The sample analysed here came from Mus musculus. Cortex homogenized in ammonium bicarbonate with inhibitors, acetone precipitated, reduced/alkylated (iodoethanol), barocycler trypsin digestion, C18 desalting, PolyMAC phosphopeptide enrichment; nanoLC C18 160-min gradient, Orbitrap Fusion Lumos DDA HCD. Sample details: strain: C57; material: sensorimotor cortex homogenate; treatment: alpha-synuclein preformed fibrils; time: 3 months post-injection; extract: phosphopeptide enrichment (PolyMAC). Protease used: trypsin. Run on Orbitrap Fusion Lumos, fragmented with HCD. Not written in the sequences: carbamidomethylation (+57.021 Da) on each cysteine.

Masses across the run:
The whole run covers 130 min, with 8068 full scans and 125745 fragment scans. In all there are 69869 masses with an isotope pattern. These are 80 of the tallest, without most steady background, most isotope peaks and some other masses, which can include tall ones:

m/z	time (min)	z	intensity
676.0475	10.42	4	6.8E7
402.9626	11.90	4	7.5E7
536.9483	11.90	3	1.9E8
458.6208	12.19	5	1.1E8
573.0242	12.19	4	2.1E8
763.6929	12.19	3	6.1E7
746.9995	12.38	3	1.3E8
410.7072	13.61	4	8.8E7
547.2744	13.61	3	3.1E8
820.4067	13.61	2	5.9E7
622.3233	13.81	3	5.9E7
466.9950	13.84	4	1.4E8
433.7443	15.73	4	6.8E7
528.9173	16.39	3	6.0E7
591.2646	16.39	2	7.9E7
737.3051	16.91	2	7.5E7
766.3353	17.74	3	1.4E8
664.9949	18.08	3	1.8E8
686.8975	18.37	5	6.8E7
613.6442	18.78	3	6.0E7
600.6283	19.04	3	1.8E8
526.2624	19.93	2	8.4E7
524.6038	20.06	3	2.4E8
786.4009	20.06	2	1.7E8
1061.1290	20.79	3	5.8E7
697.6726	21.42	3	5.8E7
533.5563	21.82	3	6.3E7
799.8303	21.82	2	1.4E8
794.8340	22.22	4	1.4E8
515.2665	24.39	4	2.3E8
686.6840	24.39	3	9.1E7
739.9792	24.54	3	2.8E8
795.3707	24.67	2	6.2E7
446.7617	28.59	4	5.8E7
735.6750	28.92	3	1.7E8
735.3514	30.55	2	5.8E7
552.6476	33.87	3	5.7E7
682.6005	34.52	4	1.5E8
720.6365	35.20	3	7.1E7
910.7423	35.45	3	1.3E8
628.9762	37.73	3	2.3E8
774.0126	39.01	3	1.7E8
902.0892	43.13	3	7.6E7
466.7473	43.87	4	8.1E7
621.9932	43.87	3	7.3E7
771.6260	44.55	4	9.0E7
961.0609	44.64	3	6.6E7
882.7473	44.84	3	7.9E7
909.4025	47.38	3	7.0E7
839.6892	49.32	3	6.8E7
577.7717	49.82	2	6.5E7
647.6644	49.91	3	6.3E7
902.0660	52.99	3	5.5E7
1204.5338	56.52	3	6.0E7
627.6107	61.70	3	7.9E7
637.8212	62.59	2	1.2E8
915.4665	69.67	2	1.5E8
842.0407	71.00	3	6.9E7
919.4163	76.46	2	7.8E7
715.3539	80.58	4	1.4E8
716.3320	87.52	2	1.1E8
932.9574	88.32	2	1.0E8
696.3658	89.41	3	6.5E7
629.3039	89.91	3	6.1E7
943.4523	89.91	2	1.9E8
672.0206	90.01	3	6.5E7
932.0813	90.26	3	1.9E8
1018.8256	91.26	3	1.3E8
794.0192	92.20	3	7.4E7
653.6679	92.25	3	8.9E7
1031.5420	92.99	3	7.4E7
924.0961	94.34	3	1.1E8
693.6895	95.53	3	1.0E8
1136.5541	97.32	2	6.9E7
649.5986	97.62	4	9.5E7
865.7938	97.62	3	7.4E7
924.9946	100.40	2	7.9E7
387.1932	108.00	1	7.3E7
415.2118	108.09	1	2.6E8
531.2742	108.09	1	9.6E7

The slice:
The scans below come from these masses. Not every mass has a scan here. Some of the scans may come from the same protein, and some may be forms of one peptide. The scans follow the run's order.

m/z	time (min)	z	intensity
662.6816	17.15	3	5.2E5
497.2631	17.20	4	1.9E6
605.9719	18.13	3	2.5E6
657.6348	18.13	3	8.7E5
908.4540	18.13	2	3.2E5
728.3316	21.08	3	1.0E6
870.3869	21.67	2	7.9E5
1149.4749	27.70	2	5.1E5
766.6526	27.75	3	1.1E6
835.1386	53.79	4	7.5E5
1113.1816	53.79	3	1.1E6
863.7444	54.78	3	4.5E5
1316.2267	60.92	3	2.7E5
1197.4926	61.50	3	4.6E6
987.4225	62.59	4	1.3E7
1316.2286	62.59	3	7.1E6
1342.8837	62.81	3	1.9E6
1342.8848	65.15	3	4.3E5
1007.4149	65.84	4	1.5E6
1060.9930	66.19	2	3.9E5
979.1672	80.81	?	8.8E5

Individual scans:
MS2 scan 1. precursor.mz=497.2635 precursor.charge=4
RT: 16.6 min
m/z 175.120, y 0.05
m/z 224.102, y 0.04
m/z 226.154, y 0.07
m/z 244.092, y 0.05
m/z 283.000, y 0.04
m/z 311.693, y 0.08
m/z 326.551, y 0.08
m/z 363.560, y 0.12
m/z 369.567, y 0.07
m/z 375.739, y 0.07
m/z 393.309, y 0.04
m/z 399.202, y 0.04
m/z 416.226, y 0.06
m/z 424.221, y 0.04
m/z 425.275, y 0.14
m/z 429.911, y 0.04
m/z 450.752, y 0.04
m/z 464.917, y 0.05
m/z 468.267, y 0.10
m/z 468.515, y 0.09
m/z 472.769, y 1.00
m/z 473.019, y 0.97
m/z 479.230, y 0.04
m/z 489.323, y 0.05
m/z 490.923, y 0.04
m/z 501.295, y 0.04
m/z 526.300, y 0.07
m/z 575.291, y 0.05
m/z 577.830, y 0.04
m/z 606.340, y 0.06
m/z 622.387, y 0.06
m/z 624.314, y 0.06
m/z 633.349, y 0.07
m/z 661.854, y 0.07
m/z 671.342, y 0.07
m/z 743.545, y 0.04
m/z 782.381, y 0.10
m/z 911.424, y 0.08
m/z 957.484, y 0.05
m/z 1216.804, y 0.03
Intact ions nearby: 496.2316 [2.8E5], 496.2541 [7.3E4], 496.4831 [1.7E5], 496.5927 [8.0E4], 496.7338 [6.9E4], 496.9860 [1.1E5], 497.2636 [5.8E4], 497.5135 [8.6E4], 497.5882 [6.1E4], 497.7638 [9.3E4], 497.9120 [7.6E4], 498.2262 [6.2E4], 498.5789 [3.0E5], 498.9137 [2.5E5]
ID: AGLREGS(+79.97)EEKVKPPRPR
Probability: 90%
From: Band 4.1-like protein 1 (Epb41l1, Q9Z2H5)
Annotated peaks: {"175.120": "y1", "622.387": "y5", "311.693": "y5^2", "375.739": "y6^2", "425.275": "y7^2", "489.323": "y8^2", "326.551": "y8^3", "369.567": "y9^3", "782.381": "b8-H3PO4", "911.424": "b9-H3PO4", "472.769": "precursor-H3PO4^4", "226.154": "int(KP)", "473.019": "precursor-H3PO4^4 isotope"}

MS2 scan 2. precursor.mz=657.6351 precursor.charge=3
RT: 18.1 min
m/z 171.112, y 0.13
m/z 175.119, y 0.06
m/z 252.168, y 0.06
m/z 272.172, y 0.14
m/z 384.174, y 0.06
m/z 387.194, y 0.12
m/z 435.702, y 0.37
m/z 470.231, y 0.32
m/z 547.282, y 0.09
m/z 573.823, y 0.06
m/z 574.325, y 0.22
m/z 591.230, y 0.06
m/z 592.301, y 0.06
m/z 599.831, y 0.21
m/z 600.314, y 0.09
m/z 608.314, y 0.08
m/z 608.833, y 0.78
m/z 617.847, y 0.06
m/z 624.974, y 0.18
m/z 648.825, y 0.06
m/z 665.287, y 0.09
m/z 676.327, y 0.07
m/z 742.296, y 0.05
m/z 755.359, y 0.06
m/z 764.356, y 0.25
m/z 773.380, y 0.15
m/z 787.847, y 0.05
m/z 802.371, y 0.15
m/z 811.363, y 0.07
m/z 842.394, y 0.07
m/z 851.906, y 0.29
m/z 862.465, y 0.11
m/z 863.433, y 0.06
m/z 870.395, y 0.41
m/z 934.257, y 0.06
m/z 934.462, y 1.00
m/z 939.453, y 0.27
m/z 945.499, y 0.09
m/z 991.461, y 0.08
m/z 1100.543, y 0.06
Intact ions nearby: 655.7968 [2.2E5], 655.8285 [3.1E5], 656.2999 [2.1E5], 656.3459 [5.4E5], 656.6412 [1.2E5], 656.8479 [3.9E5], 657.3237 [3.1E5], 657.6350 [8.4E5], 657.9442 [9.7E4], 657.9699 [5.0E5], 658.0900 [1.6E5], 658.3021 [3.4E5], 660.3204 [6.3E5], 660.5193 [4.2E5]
ID: AVVYRETDPS(+79.97)PEERDK
Probability: 90%
From: Band 4.1-like protein 1 (Epb41l1, Q9Z2H5)
Annotated peaks: {"547.282": "y4", "676.327": "y5", "773.380": "y6", "387.194": "y6^2", "171.112": "b2", "934.462": "b8", "755.359": "y6-H2O", "842.394": "y7-H3PO4", "939.453": "y8-H3PO4", "470.231": "y8-H3PO4^2", "802.371": "y13-H3PO4^2", "851.906": "y14-H3PO4^2", "252.168": "b3-H2O", "1100.543": "b10-H3PO4", "624.974": "precursor-H3PO4^3"}

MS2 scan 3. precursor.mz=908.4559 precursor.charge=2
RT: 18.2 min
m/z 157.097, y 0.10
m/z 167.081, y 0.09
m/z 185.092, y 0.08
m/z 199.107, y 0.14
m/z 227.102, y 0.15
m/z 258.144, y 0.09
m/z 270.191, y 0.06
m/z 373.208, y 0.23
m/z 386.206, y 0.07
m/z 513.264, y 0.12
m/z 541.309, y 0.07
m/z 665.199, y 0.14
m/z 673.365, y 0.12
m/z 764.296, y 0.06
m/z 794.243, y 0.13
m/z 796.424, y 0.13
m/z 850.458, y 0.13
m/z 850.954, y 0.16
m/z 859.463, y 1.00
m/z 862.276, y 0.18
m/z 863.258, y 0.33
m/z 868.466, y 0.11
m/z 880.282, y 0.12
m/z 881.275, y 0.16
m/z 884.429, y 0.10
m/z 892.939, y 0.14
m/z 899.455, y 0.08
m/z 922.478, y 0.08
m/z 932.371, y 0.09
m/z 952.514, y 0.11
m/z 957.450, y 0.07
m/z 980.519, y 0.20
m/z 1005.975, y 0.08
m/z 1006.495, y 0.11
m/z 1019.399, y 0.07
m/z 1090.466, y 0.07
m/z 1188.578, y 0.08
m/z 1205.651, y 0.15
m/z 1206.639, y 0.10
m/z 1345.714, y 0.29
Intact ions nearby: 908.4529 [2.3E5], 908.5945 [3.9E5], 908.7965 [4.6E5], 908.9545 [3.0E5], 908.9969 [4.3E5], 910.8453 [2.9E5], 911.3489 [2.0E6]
ID: RLPSSPASPSPKGT(+79.97)PEK
Probability: 90%
From: Band 4.1-like protein 1 (Epb41l1, Q9Z2H5)
Annotated peaks: {"373.208": "y3", "270.191": "b2", "541.309": "b5", "796.424": "b8", "980.519": "b10", "1205.651": "b12", "258.144": "y2-H2O", "513.264": "y5-H3PO4", "1090.466": "y10-NH3", "1345.714": "b14-H3PO4", "673.365": "b14-H3PO4^2", "952.514": "a10", "859.463": "precursor-H3PO4^2", "899.455": "precursor-H2O^2", "157.097": "int(PS-CO)", "167.081": "int(PS-H2O)", "185.092": "int(PS)", "199.107": "int(PE-CO)", "227.102": "int(PE)"}

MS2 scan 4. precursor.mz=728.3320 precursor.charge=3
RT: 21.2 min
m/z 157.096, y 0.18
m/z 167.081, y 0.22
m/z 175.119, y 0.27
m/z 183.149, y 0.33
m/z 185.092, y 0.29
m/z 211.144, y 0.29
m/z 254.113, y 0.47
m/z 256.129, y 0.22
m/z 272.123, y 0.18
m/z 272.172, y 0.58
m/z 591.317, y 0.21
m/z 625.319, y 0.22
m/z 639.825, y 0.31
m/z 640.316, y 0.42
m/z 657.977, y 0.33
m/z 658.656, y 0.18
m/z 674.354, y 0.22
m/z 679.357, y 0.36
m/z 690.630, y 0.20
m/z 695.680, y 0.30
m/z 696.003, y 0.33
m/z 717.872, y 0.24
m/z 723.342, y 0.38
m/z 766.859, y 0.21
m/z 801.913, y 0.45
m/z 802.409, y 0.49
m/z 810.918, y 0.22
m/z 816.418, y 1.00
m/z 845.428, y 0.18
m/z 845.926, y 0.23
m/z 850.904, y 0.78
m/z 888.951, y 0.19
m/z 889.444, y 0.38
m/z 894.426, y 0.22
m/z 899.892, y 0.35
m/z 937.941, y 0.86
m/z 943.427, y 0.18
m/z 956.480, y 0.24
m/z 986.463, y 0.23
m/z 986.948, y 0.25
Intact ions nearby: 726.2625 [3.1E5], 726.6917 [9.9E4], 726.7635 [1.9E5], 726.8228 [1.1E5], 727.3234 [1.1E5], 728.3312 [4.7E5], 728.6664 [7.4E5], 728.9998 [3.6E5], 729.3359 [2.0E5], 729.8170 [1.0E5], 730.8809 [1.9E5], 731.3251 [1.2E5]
ID: LPSSPASPS(+79.97)PKGT(+79.97)PEKASER
Probability: 98%
From: Band 4.1-like protein 1 (Epb41l1, Q9Z2H5)
Annotated peaks: {"175.119": "y1", "816.418": "y7", "899.892": "y16^2", "211.144": "b2", "956.480": "y9-H3PO4", "591.317": "y11-H3PO4^2", "723.342": "y13-H3PO4^2", "766.859": "y14-H3PO4^2", "850.904": "y16-H3PO4^2", "894.426": "y17-H3PO4^2", "937.941": "y18-H3PO4^2", "986.463": "y19-H3PO4^2", "183.149": "a2", "695.680": "precursor-H3PO4^3", "157.096": "int(PS-CO)", "167.081": "int(PS-H2O)", "185.092": "int(PS)", "254.113": "int(PSS-H2O)", "256.129": "int(SPA)", "272.123": "int(PSS)"}

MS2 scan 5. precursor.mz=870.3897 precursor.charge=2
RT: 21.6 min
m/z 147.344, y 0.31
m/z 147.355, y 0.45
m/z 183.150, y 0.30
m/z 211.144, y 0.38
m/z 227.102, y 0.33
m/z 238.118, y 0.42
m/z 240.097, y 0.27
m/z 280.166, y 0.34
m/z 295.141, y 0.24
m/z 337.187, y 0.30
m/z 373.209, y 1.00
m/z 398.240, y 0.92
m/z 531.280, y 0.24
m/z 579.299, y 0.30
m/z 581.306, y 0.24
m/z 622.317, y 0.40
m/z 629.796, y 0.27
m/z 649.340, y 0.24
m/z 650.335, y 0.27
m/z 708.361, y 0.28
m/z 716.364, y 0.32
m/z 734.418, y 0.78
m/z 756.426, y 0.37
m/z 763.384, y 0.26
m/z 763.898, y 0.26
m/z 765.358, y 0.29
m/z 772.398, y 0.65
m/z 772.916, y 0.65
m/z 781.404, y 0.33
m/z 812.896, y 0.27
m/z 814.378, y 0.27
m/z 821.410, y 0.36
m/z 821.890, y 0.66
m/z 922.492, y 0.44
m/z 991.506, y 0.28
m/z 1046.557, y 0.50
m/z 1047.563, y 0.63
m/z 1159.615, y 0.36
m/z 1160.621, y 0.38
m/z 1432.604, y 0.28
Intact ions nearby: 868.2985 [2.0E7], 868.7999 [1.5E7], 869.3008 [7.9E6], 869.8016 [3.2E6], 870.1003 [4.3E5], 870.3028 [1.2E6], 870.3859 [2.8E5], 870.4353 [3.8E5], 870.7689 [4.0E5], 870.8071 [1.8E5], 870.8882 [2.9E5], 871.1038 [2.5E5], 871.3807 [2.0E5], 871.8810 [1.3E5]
ID: LPS(+79.97)SPASPS(+79.97)PKGTPEK
Probability: 45%
Could also be: LPSSPAS(+79.97)PS(+79.97)PKGTPEK [40%]; LPSS(+79.97)PASPS(+79.97)PKGTPEK [5%]
From: Band 4.1-like protein 1 (Epb41l1, Q9Z2H5)
Annotated peaks (top candidate): {"373.209": "y3", "531.280": "y5", "756.426": "y7", "211.144": "b2", "922.492": "y9-H3PO4", "629.796": "y12-NH3^2", "280.166": "b3-H3PO4", "622.317": "b7-H3PO4", "183.150": "a2", "821.410": "precursor-H3PO4^2"}

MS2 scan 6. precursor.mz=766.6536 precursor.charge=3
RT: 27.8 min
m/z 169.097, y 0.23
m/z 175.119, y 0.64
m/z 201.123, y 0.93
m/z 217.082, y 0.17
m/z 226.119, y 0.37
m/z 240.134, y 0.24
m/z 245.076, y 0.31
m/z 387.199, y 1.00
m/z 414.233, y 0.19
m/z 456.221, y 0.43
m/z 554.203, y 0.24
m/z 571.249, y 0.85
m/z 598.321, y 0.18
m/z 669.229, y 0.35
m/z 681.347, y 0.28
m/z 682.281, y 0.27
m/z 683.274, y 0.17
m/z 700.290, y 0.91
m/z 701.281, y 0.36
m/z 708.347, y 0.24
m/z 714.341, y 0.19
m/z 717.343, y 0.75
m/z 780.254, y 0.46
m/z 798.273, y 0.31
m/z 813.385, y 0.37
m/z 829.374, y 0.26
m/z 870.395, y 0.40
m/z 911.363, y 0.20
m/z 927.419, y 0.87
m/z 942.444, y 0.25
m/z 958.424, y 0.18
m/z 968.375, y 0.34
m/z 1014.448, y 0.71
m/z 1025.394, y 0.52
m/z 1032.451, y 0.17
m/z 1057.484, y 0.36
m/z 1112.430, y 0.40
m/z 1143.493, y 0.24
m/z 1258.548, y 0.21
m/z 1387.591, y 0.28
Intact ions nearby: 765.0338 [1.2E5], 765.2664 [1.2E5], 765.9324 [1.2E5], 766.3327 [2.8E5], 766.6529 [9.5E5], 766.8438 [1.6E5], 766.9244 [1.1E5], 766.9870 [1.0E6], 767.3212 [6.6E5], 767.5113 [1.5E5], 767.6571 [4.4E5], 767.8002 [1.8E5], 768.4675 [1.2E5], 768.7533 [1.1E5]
ID: DLKGPSSQEDESGGLEDS(+79.97)PDR
Probability: 99%
From: Band 4.1-like protein 1 (Epb41l1, Q9Z2H5)
Annotated peaks: {"175.119": "y1", "387.199": "y3", "554.203": "y4", "669.229": "y5", "798.273": "y6", "911.363": "y7", "968.375": "y8", "1025.394": "y9", "1112.430": "y10", "414.233": "b4", "598.321": "b6", "942.444": "b9", "1057.484": "b10", "1387.591": "b14", "456.221": "y4-H3PO4", "571.249": "y5-H3PO4", "700.290": "y6-H3PO4", "780.254": "y6-H2O", "813.385": "y7-H3PO4", "870.395": "y8-H3PO4", "927.419": "y9-H3PO4", "1014.448": "y10-H3PO4", "1143.493": "y11-H3PO4", "201.123": "a2", "217.082": "int(ES)", "245.076": "int(ED)"}

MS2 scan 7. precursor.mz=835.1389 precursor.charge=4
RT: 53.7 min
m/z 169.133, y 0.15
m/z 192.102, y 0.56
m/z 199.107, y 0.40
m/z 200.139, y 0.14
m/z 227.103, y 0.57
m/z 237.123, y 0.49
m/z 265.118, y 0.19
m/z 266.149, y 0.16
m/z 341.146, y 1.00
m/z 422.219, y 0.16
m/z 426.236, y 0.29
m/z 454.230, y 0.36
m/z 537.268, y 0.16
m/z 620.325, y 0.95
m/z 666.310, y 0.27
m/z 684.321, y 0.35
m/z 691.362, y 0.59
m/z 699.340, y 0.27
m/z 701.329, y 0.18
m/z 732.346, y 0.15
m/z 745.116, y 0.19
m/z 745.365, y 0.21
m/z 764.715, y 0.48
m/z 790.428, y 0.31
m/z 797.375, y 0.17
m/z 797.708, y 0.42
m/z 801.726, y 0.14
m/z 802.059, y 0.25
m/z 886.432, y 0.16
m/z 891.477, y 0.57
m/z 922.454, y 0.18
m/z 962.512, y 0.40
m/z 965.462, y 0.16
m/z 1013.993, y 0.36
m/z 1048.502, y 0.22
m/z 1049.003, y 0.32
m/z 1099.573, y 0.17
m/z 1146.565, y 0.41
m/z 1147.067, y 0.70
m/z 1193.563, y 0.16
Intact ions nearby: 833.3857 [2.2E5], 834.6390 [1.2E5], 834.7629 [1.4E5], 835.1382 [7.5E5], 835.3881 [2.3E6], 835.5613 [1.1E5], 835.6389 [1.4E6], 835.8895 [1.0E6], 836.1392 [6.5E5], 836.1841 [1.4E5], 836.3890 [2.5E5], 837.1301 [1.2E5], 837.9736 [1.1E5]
ID: YTPENLTEPVS(+79.97)PSASHYGVEHATVAPTSSTK
Probability: 90%
From: Tyrosine-protein kinase Yes (Yes1, Q04736)
Annotated peaks: {"422.219": "y4", "620.325": "y6", "691.362": "y7", "790.428": "y8", "891.477": "y9", "962.512": "y10", "1099.573": "y11", "886.432": "y17^2", "965.462": "y19^2", "1013.993": "y20^2", "797.375": "y23^3", "265.118": "b2", "1048.502": "y21-H3PO4^2", "1146.565": "y23-H3PO4^2", "237.123": "a2", "341.146": "int(PEN)", "454.230": "int(PENL)", "684.321": "int(PENLTE)", "797.708": "y23^3 isotope", "1049.003": "y21-H3PO4^2 isotope", "1147.067": "y23-H3PO4^2 isotope"}

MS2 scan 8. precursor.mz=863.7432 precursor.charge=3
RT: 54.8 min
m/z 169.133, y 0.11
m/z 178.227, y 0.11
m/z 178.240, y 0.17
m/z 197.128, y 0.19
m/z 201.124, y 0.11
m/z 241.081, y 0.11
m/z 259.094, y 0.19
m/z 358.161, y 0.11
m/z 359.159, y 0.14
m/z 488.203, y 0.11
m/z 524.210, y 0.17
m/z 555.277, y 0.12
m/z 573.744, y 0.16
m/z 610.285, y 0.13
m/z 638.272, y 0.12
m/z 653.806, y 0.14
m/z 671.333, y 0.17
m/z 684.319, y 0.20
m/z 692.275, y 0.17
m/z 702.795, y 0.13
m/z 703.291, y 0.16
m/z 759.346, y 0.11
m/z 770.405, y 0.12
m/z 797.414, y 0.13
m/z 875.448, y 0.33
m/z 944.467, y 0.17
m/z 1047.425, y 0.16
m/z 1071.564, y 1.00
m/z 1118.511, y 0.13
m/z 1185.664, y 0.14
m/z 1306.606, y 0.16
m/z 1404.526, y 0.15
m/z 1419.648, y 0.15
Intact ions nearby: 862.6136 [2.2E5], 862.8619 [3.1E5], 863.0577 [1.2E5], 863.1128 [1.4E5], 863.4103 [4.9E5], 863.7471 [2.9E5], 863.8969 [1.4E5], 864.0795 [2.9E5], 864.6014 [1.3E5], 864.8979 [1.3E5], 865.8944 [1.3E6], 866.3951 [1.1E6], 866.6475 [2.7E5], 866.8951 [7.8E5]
ID: KS(+79.97)ERSSYEVEELPVTEQELQK via the M+1 peak
Probability: 30%
Could also be: KSERS(+79.97)SYEVEELPVTEQELQK via the M+1 peak [25%]; KSERSS(+79.97)YEVEELPVTEQELQK via the M+1 peak [25%]; KSERSSY(+79.97)EVEELPVTEQELQK via the M+1 peak [10%]
From: Vacuolar protein sorting 13D (Vps13d, B1ART2)
Annotated peaks (top candidate): {"875.448": "y7", "1071.564": "y9", "1047.425": "b8", "524.210": "b8^2", "573.744": "b9^2", "638.272": "b10^2", "702.795": "b11^2", "1306.606": "b11-H3PO4", "653.806": "b11-H3PO4^2", "1419.648": "b12-H3PO4", "169.133": "int(PV-CO)", "197.128": "int(PV)", "201.124": "int(VT)", "241.081": "int(EE-H2O)", "259.094": "int(EE)", "358.161": "int(EVE)", "359.159": "int(TEQ)", "488.203": "int(TEQE)", "555.277": "int(PVTEQ)", "684.319": "int(PVTEQE)", "703.291": "b11^2 isotope"}

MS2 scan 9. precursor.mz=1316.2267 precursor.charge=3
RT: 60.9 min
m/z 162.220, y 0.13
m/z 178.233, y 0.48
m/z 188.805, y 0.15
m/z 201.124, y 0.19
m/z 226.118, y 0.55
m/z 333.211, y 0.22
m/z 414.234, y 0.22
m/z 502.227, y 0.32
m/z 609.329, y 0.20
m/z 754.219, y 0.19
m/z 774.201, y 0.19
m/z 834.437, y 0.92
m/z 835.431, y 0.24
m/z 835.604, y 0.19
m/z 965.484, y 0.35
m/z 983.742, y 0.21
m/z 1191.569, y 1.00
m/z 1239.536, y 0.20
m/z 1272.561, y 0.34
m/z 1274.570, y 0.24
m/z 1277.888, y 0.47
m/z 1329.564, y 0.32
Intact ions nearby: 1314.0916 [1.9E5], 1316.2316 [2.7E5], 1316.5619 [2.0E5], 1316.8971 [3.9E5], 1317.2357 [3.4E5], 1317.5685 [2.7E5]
ID: DLKGPSSQEDESGGLEDS(+79.97)PDRGACSTPEMPQFESVK
Probability: 20%
Could also be: DLKGPSSQEDESGGLEDSPDRGACST(+79.97)PEMPQFESVK [15%]; DLKGPS(+79.97)SQEDESGGLEDSPDRGACSTPEMPQFESVK [5%]; DLKGPSS(+79.97)QEDESGGLEDSPDRGACSTPEMPQFESVK [5%]
From: Band 4.1-like protein 1 (Epb41l1, Q9Z2H5), if the peptide is right
Annotated peaks (top candidate): {"333.211": "y3", "609.329": "y5", "834.437": "y7", "965.484": "y8", "1191.569": "y10", "1277.888": "y35^3", "414.234": "b4", "1329.564": "b26-H3PO4^2", "201.124": "a2", "226.118": "int(PQ)", "502.227": "int(PQFE)"}

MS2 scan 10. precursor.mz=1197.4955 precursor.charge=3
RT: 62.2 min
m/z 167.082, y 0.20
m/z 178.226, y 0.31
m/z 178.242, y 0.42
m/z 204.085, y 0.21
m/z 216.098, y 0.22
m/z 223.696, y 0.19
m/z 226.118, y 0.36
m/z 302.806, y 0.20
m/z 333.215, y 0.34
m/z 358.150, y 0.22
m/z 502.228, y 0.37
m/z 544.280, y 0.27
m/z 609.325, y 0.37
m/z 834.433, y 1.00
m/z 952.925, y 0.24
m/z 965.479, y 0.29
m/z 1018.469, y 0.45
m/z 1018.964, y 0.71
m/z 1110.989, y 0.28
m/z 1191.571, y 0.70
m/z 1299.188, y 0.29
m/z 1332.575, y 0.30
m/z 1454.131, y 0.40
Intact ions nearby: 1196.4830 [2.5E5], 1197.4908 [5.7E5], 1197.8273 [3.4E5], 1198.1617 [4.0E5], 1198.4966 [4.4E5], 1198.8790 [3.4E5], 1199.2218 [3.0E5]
ID: GPSSQEDESGGLEDS(+79.97)PDRGACSTPEMPQFESVK
Probability: 45%
Could also be: GPSSQEDES(+79.97)GGLEDSPDRGACSTPEMPQFESVK [10%]
From: Band 4.1-like protein 1 (Epb41l1, Q9Z2H5), if the peptide is right
Annotated peaks (top candidate): {"333.215": "y3", "609.325": "y5", "834.433": "y7", "965.479": "y8", "1191.571": "y10", "1018.469": "y18^2", "1454.131": "y27-H3PO4^2", "216.098": "int(SQ)", "226.118": "int(PQ)", "502.228": "int(PQFE)", "1018.964": "y18^2 isotope"}

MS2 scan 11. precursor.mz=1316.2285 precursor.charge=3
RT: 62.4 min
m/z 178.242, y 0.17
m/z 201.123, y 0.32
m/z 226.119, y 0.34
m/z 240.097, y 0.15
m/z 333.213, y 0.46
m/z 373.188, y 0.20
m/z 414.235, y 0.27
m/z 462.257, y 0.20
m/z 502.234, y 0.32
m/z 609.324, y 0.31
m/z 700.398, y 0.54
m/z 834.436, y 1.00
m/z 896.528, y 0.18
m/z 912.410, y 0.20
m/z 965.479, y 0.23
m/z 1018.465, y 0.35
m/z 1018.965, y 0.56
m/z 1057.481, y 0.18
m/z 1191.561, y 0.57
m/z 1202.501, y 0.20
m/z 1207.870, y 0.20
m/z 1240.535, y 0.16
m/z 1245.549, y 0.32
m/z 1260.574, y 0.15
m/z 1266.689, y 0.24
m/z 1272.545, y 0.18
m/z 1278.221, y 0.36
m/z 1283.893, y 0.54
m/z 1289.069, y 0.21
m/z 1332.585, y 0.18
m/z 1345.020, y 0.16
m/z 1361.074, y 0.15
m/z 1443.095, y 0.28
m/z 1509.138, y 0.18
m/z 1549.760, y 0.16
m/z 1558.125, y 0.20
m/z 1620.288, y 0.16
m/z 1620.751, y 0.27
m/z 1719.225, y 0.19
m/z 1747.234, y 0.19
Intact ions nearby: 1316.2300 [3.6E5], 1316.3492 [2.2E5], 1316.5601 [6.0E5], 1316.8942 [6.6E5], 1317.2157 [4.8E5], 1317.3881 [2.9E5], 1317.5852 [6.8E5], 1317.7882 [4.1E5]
ID: DLKGPSSQEDESGGLEDS(+79.97)PDRGACSTPEMPQFESVK
Probability: 70%
Could also be: DLKGPSSQEDES(+79.97)GGLEDSPDRGACSTPEMPQFESVK [15%]
From: Band 4.1-like protein 1 (Epb41l1, Q9Z2H5)
Annotated peaks (top candidate): {"333.213": "y3", "462.257": "y4", "609.324": "y5", "834.436": "y7", "965.479": "y8", "1018.465": "y18^2", "414.235": "b4", "1057.481": "b10", "201.123": "a2", "373.188": "int(PQF)", "1018.965": "y18^2 isotope"}

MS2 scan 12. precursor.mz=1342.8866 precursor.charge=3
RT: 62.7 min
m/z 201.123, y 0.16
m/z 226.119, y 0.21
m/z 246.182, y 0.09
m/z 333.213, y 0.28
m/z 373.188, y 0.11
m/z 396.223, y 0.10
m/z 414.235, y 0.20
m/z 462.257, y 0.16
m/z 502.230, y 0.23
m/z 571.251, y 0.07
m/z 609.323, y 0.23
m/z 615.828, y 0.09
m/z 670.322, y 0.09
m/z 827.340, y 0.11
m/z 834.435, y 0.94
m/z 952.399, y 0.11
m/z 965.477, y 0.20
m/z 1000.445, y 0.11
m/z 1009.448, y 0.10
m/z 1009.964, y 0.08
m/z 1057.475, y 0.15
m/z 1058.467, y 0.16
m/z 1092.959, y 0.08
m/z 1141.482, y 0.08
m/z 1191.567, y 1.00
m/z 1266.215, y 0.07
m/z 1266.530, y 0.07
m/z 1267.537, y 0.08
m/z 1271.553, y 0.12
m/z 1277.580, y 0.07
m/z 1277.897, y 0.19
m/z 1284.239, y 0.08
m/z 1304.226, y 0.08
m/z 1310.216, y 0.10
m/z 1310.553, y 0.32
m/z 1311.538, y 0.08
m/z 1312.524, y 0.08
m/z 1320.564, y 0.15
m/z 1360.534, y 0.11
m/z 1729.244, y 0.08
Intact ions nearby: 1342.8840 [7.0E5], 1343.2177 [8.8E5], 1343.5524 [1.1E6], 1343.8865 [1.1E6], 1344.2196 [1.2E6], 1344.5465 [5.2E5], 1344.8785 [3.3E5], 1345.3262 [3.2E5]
ID: DLKGPSSQEDESGGLEDS(+79.97)PDRGACST(+79.97)PEMPQFESVK
Probability: 55%
Could also be: DLKGPSSQEDESGGLEDS(+79.97)PDRGACS(+79.97)TPEMPQFESVK [30%]
From: Band 4.1-like protein 1 (Epb41l1, Q9Z2H5)
Annotated peaks (top candidate): {"246.182": "y2", "333.213": "y3", "462.257": "y4", "609.323": "y5", "834.435": "y7", "965.477": "y8", "1191.567": "y10", "952.399": "y16^2", "414.235": "b4", "1057.475": "b10", "1009.448": "y18-H3PO4^2", "1092.959": "y19-H3PO4^2", "396.223": "b4-H2O", "201.123": "a2", "1310.216": "precursor-H3PO4^3", "226.119": "int(PQ)", "373.188": "int(PQF)", "502.230": "int(PQFE)", "1310.553": "precursor-H3PO4^3 isotope"}

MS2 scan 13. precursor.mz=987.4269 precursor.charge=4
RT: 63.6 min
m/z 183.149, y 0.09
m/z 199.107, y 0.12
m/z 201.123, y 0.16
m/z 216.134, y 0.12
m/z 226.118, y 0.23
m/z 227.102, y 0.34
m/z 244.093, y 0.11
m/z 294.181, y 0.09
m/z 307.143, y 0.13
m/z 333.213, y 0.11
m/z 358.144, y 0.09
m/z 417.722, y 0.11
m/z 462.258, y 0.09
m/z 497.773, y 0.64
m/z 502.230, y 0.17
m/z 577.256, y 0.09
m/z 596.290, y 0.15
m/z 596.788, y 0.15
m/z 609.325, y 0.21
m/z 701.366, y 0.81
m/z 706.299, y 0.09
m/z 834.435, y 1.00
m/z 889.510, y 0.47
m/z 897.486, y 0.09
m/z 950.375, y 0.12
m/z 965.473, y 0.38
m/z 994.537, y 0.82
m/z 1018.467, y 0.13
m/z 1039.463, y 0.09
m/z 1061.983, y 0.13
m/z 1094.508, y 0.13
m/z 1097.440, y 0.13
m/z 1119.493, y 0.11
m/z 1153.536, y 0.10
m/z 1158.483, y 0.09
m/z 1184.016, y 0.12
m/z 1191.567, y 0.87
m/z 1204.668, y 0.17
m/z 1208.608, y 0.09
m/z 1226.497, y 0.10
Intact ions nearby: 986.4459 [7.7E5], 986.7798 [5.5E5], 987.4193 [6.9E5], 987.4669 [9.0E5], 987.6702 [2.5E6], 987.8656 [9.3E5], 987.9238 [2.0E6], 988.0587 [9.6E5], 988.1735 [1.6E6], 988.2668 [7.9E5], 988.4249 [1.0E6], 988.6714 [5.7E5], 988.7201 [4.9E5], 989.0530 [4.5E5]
ID: DLKGPS(+79.97)SQEDESGGLEDSPDRGACSTPEMPQFESVK
Probability: 40%
Could also be: DLKGPSS(+79.97)QEDESGGLEDSPDRGACSTPEMPQFESVK [35%]; DLKGPSSQEDES(+79.97)GGLEDSPDRGACSTPEMPQFESVK [10%]
From: Band 4.1-like protein 1 (Epb41l1, Q9Z2H5)
Annotated peaks (top candidate): {"333.213": "y3", "462.258": "y4", "609.325": "y5", "834.435": "y7", "417.722": "y7^2", "965.473": "y8", "1191.567": "y10", "596.290": "y10^2", "1018.467": "y18^2", "1061.983": "y19^2", "1119.493": "y20^2", "1184.016": "y21^2", "199.107": "b4-NH3^2", "1039.463": "b10-H3PO4", "201.123": "a2", "226.118": "int(PQ)", "227.102": "int(PE)", "358.144": "int(PEM)", "502.230": "int(PQFE)", "596.788": "y10^2 isotope"}

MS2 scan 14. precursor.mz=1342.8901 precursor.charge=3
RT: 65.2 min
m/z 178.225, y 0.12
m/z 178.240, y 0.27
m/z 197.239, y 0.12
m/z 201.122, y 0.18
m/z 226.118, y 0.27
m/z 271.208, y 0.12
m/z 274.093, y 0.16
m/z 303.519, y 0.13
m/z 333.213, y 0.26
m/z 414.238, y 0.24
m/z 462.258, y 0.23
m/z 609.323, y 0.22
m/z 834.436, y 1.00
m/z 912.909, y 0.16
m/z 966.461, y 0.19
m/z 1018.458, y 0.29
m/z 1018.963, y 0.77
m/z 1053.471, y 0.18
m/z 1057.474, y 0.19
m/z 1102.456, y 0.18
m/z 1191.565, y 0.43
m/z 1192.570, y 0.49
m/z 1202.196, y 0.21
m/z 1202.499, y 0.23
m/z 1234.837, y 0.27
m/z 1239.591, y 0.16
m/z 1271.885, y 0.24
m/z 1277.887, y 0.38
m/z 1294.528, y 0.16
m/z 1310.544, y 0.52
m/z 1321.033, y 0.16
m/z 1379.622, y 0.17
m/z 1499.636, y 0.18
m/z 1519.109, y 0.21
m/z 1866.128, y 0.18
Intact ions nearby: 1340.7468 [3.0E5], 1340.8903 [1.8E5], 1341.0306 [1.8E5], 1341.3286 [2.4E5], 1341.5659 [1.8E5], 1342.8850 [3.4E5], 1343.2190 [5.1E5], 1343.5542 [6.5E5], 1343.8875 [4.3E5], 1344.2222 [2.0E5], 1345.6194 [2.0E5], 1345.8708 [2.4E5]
ID: DLKGPSSQEDES(+79.97)GGLEDS(+79.97)PDRGACSTPEMPQFESVK
Probability: 35%
Could also be: DLKGPSSQEDESGGLEDS(+79.97)PDRGACST(+79.97)PEMPQFESVK [5%]
From: Band 4.1-like protein 1 (Epb41l1, Q9Z2H5), if the peptide is right
Annotated peaks (top candidate): {"333.213": "y3", "462.258": "y4", "609.323": "y5", "834.436": "y7", "1191.565": "y10", "1018.458": "y18^2", "414.238": "b4", "1057.474": "b10", "201.122": "a2", "1192.570": "y10 isotope"}

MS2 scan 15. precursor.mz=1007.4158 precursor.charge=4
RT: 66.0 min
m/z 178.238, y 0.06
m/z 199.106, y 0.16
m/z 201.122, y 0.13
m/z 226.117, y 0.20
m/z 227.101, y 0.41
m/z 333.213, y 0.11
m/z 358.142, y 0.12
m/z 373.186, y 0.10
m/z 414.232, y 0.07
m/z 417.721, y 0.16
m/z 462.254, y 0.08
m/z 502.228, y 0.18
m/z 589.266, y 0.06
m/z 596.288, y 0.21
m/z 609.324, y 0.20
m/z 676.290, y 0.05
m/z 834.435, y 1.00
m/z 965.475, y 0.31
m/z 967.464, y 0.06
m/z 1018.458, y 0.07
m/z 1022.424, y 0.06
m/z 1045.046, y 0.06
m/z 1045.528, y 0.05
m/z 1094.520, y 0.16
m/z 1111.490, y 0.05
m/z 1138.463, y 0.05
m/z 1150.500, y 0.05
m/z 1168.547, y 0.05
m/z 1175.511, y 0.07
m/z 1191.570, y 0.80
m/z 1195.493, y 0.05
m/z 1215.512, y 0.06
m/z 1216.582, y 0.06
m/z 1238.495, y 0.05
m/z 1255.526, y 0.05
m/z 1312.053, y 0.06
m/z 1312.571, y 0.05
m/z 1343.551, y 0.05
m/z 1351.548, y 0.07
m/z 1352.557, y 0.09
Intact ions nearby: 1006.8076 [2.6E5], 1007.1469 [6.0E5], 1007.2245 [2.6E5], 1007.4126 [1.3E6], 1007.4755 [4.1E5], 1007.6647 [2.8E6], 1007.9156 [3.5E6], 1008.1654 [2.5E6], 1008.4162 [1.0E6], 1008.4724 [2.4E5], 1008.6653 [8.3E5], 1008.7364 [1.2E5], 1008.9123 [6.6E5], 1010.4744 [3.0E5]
ID: DLKGPS(+79.97)SQEDESGGLEDS(+79.97)PDRGACSTPEMPQFESVK
Probability: 35%
Could also be: DLKGPSS(+79.97)QEDESGGLEDS(+79.97)PDRGACSTPEMPQFESVK [30%]; DLKGPSSQEDES(+79.97)GGLEDS(+79.97)PDRGACSTPEMPQFESVK [10%]
From: Band 4.1-like protein 1 (Epb41l1, Q9Z2H5), if the peptide is right
Annotated peaks (top candidate): {"333.213": "y3", "462.254": "y4", "609.324": "y5", "834.435": "y7", "417.721": "y7^2", "965.475": "y8", "1094.520": "y9", "1191.570": "y10", "596.288": "y10^2", "1018.458": "y18^2", "414.232": "b4", "1022.424": "b9", "199.106": "b4-NH3^2", "1312.571": "b13-H3PO4", "1195.493": "b23-H3PO4^2", "201.122": "a2", "226.117": "int(PQ)", "227.101": "int(PE)", "358.142": "int(PEM)", "373.186": "int(PQF)", "502.228": "int(PQFE)"}

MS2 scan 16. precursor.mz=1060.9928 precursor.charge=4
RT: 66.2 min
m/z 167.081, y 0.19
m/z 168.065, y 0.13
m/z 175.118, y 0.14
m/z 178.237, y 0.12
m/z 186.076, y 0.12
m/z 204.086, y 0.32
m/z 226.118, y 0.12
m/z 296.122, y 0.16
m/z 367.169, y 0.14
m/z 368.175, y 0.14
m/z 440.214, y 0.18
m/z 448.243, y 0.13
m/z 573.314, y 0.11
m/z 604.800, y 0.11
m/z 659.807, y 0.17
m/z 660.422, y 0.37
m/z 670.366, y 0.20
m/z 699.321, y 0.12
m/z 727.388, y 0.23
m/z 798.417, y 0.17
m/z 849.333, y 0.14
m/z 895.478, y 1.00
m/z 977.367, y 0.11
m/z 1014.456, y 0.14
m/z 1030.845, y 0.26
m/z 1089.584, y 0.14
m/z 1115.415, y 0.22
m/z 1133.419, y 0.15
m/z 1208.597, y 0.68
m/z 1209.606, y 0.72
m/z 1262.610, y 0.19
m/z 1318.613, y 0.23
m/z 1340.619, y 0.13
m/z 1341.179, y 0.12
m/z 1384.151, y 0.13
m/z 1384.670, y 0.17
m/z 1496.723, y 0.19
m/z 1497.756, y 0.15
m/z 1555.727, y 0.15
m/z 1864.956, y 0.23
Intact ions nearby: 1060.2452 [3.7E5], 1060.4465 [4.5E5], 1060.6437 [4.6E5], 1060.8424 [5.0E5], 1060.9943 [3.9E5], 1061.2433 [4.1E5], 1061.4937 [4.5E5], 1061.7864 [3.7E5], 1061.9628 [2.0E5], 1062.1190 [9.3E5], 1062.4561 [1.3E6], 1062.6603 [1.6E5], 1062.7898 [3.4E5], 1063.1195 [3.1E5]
ID: TQHSS(+79.97)LDQSSPPQSGVSASYNHPVLGMYDAKDDFPLRK via the M+1 peak
Probability: 30%
Could also be: TQHS(+79.97)SLDQSSPPQSGVSASYNHPVLGMYDAKDDFPLRK via the M+1 peak [25%]
From: Histone deacetylase 4 (Hdac4, Q6NZM9), if the peptide is right
Annotated peaks (top candidate): {"660.422": "y5", "1089.584": "y9", "1555.727": "y13", "1864.956": "y16", "1262.610": "y22^2", "1384.151": "y25^2", "1496.723": "y27^2", "367.169": "b3", "977.367": "b8", "1133.419": "b10-H2O"}

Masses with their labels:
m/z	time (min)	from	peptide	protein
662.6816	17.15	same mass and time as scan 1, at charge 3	AGLREGS(+79.97)EEKVKPPRPR	Epb41l1
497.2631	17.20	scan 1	AGLREGS(+79.97)EEKVKPPRPR	Epb41l1
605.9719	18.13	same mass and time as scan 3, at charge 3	RLPSSPASPSPKGT(+79.97)PEK	Epb41l1
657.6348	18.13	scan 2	AVVYRETDPS(+79.97)PEERDK	Epb41l1
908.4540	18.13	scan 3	RLPSSPASPSPKGT(+79.97)PEK	Epb41l1
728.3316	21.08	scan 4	LPSSPASPS(+79.97)PKGT(+79.97)PEKASER	Epb41l1
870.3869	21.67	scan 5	LPS(+79.97)SPASPS(+79.97)PKGTPEK (site uncertain)	Epb41l1
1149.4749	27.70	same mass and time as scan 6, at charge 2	DLKGPSSQEDESGGLEDS(+79.97)PDR	Epb41l1
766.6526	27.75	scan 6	DLKGPSSQEDESGGLEDS(+79.97)PDR	Epb41l1
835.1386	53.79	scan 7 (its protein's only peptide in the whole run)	YTPENLTEPVS(+79.97)PSASHYGVEHATVAPTSSTK	Yes1 (rests on one peptide)
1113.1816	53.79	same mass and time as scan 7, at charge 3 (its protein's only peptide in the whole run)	YTPENLTEPVS(+79.97)PSASHYGVEHATVAPTSSTK	Yes1 (rests on one peptide)
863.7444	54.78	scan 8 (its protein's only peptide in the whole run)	KS(+79.97)ERSSYEVEELPVTEQELQK via the M+1 peak (site uncertain)	Vps13d (rests on one peptide)
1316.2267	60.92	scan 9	DLKGPSSQEDESGGLEDS(+79.97)PDRGACSTPEMPQFESVK (only a guess)	Epb41l1, if the peptide is right
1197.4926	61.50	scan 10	GPSSQEDESGGLEDS(+79.97)PDRGACSTPEMPQFESVK (only a guess)	Epb41l1, if the peptide is right
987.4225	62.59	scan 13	DLKGPS(+79.97)SQEDESGGLEDSPDRGACSTPEMPQFESVK (site uncertain)	Epb41l1
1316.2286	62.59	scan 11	DLKGPSSQEDESGGLEDS(+79.97)PDRGACSTPEMPQFESVK (site uncertain)	Epb41l1
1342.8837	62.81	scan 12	DLKGPSSQEDESGGLEDS(+79.97)PDRGACST(+79.97)PEMPQFESVK (site uncertain)	Epb41l1
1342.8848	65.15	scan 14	DLKGPSSQEDES(+79.97)GGLEDS(+79.97)PDRGACSTPEMPQFESVK (only a guess)	Epb41l1, if the peptide is right
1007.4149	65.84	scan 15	DLKGPS(+79.97)SQEDESGGLEDS(+79.97)PDRGACSTPEMPQFESVK (only a guess)	Epb41l1, if the peptide is right
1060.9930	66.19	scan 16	TQHSS(+79.97)LDQSSPPQSGVSASYNHPVLGMYDAKDDFPLRK via the M+1 peak (only a guess)	Hdac4, if the peptide is right
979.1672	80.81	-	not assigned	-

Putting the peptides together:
- Scans 1, 2, 3, 4, 5, 6, 11, 12 and 13: 7 peptides of Band 4.1-like protein 1 (Epb41l1, Q9Z2H5). These scans cover residues 537-574, 660-695 and 859-874 of its 879 residues. Scans 9, 10, 14 and 15 may belong here too.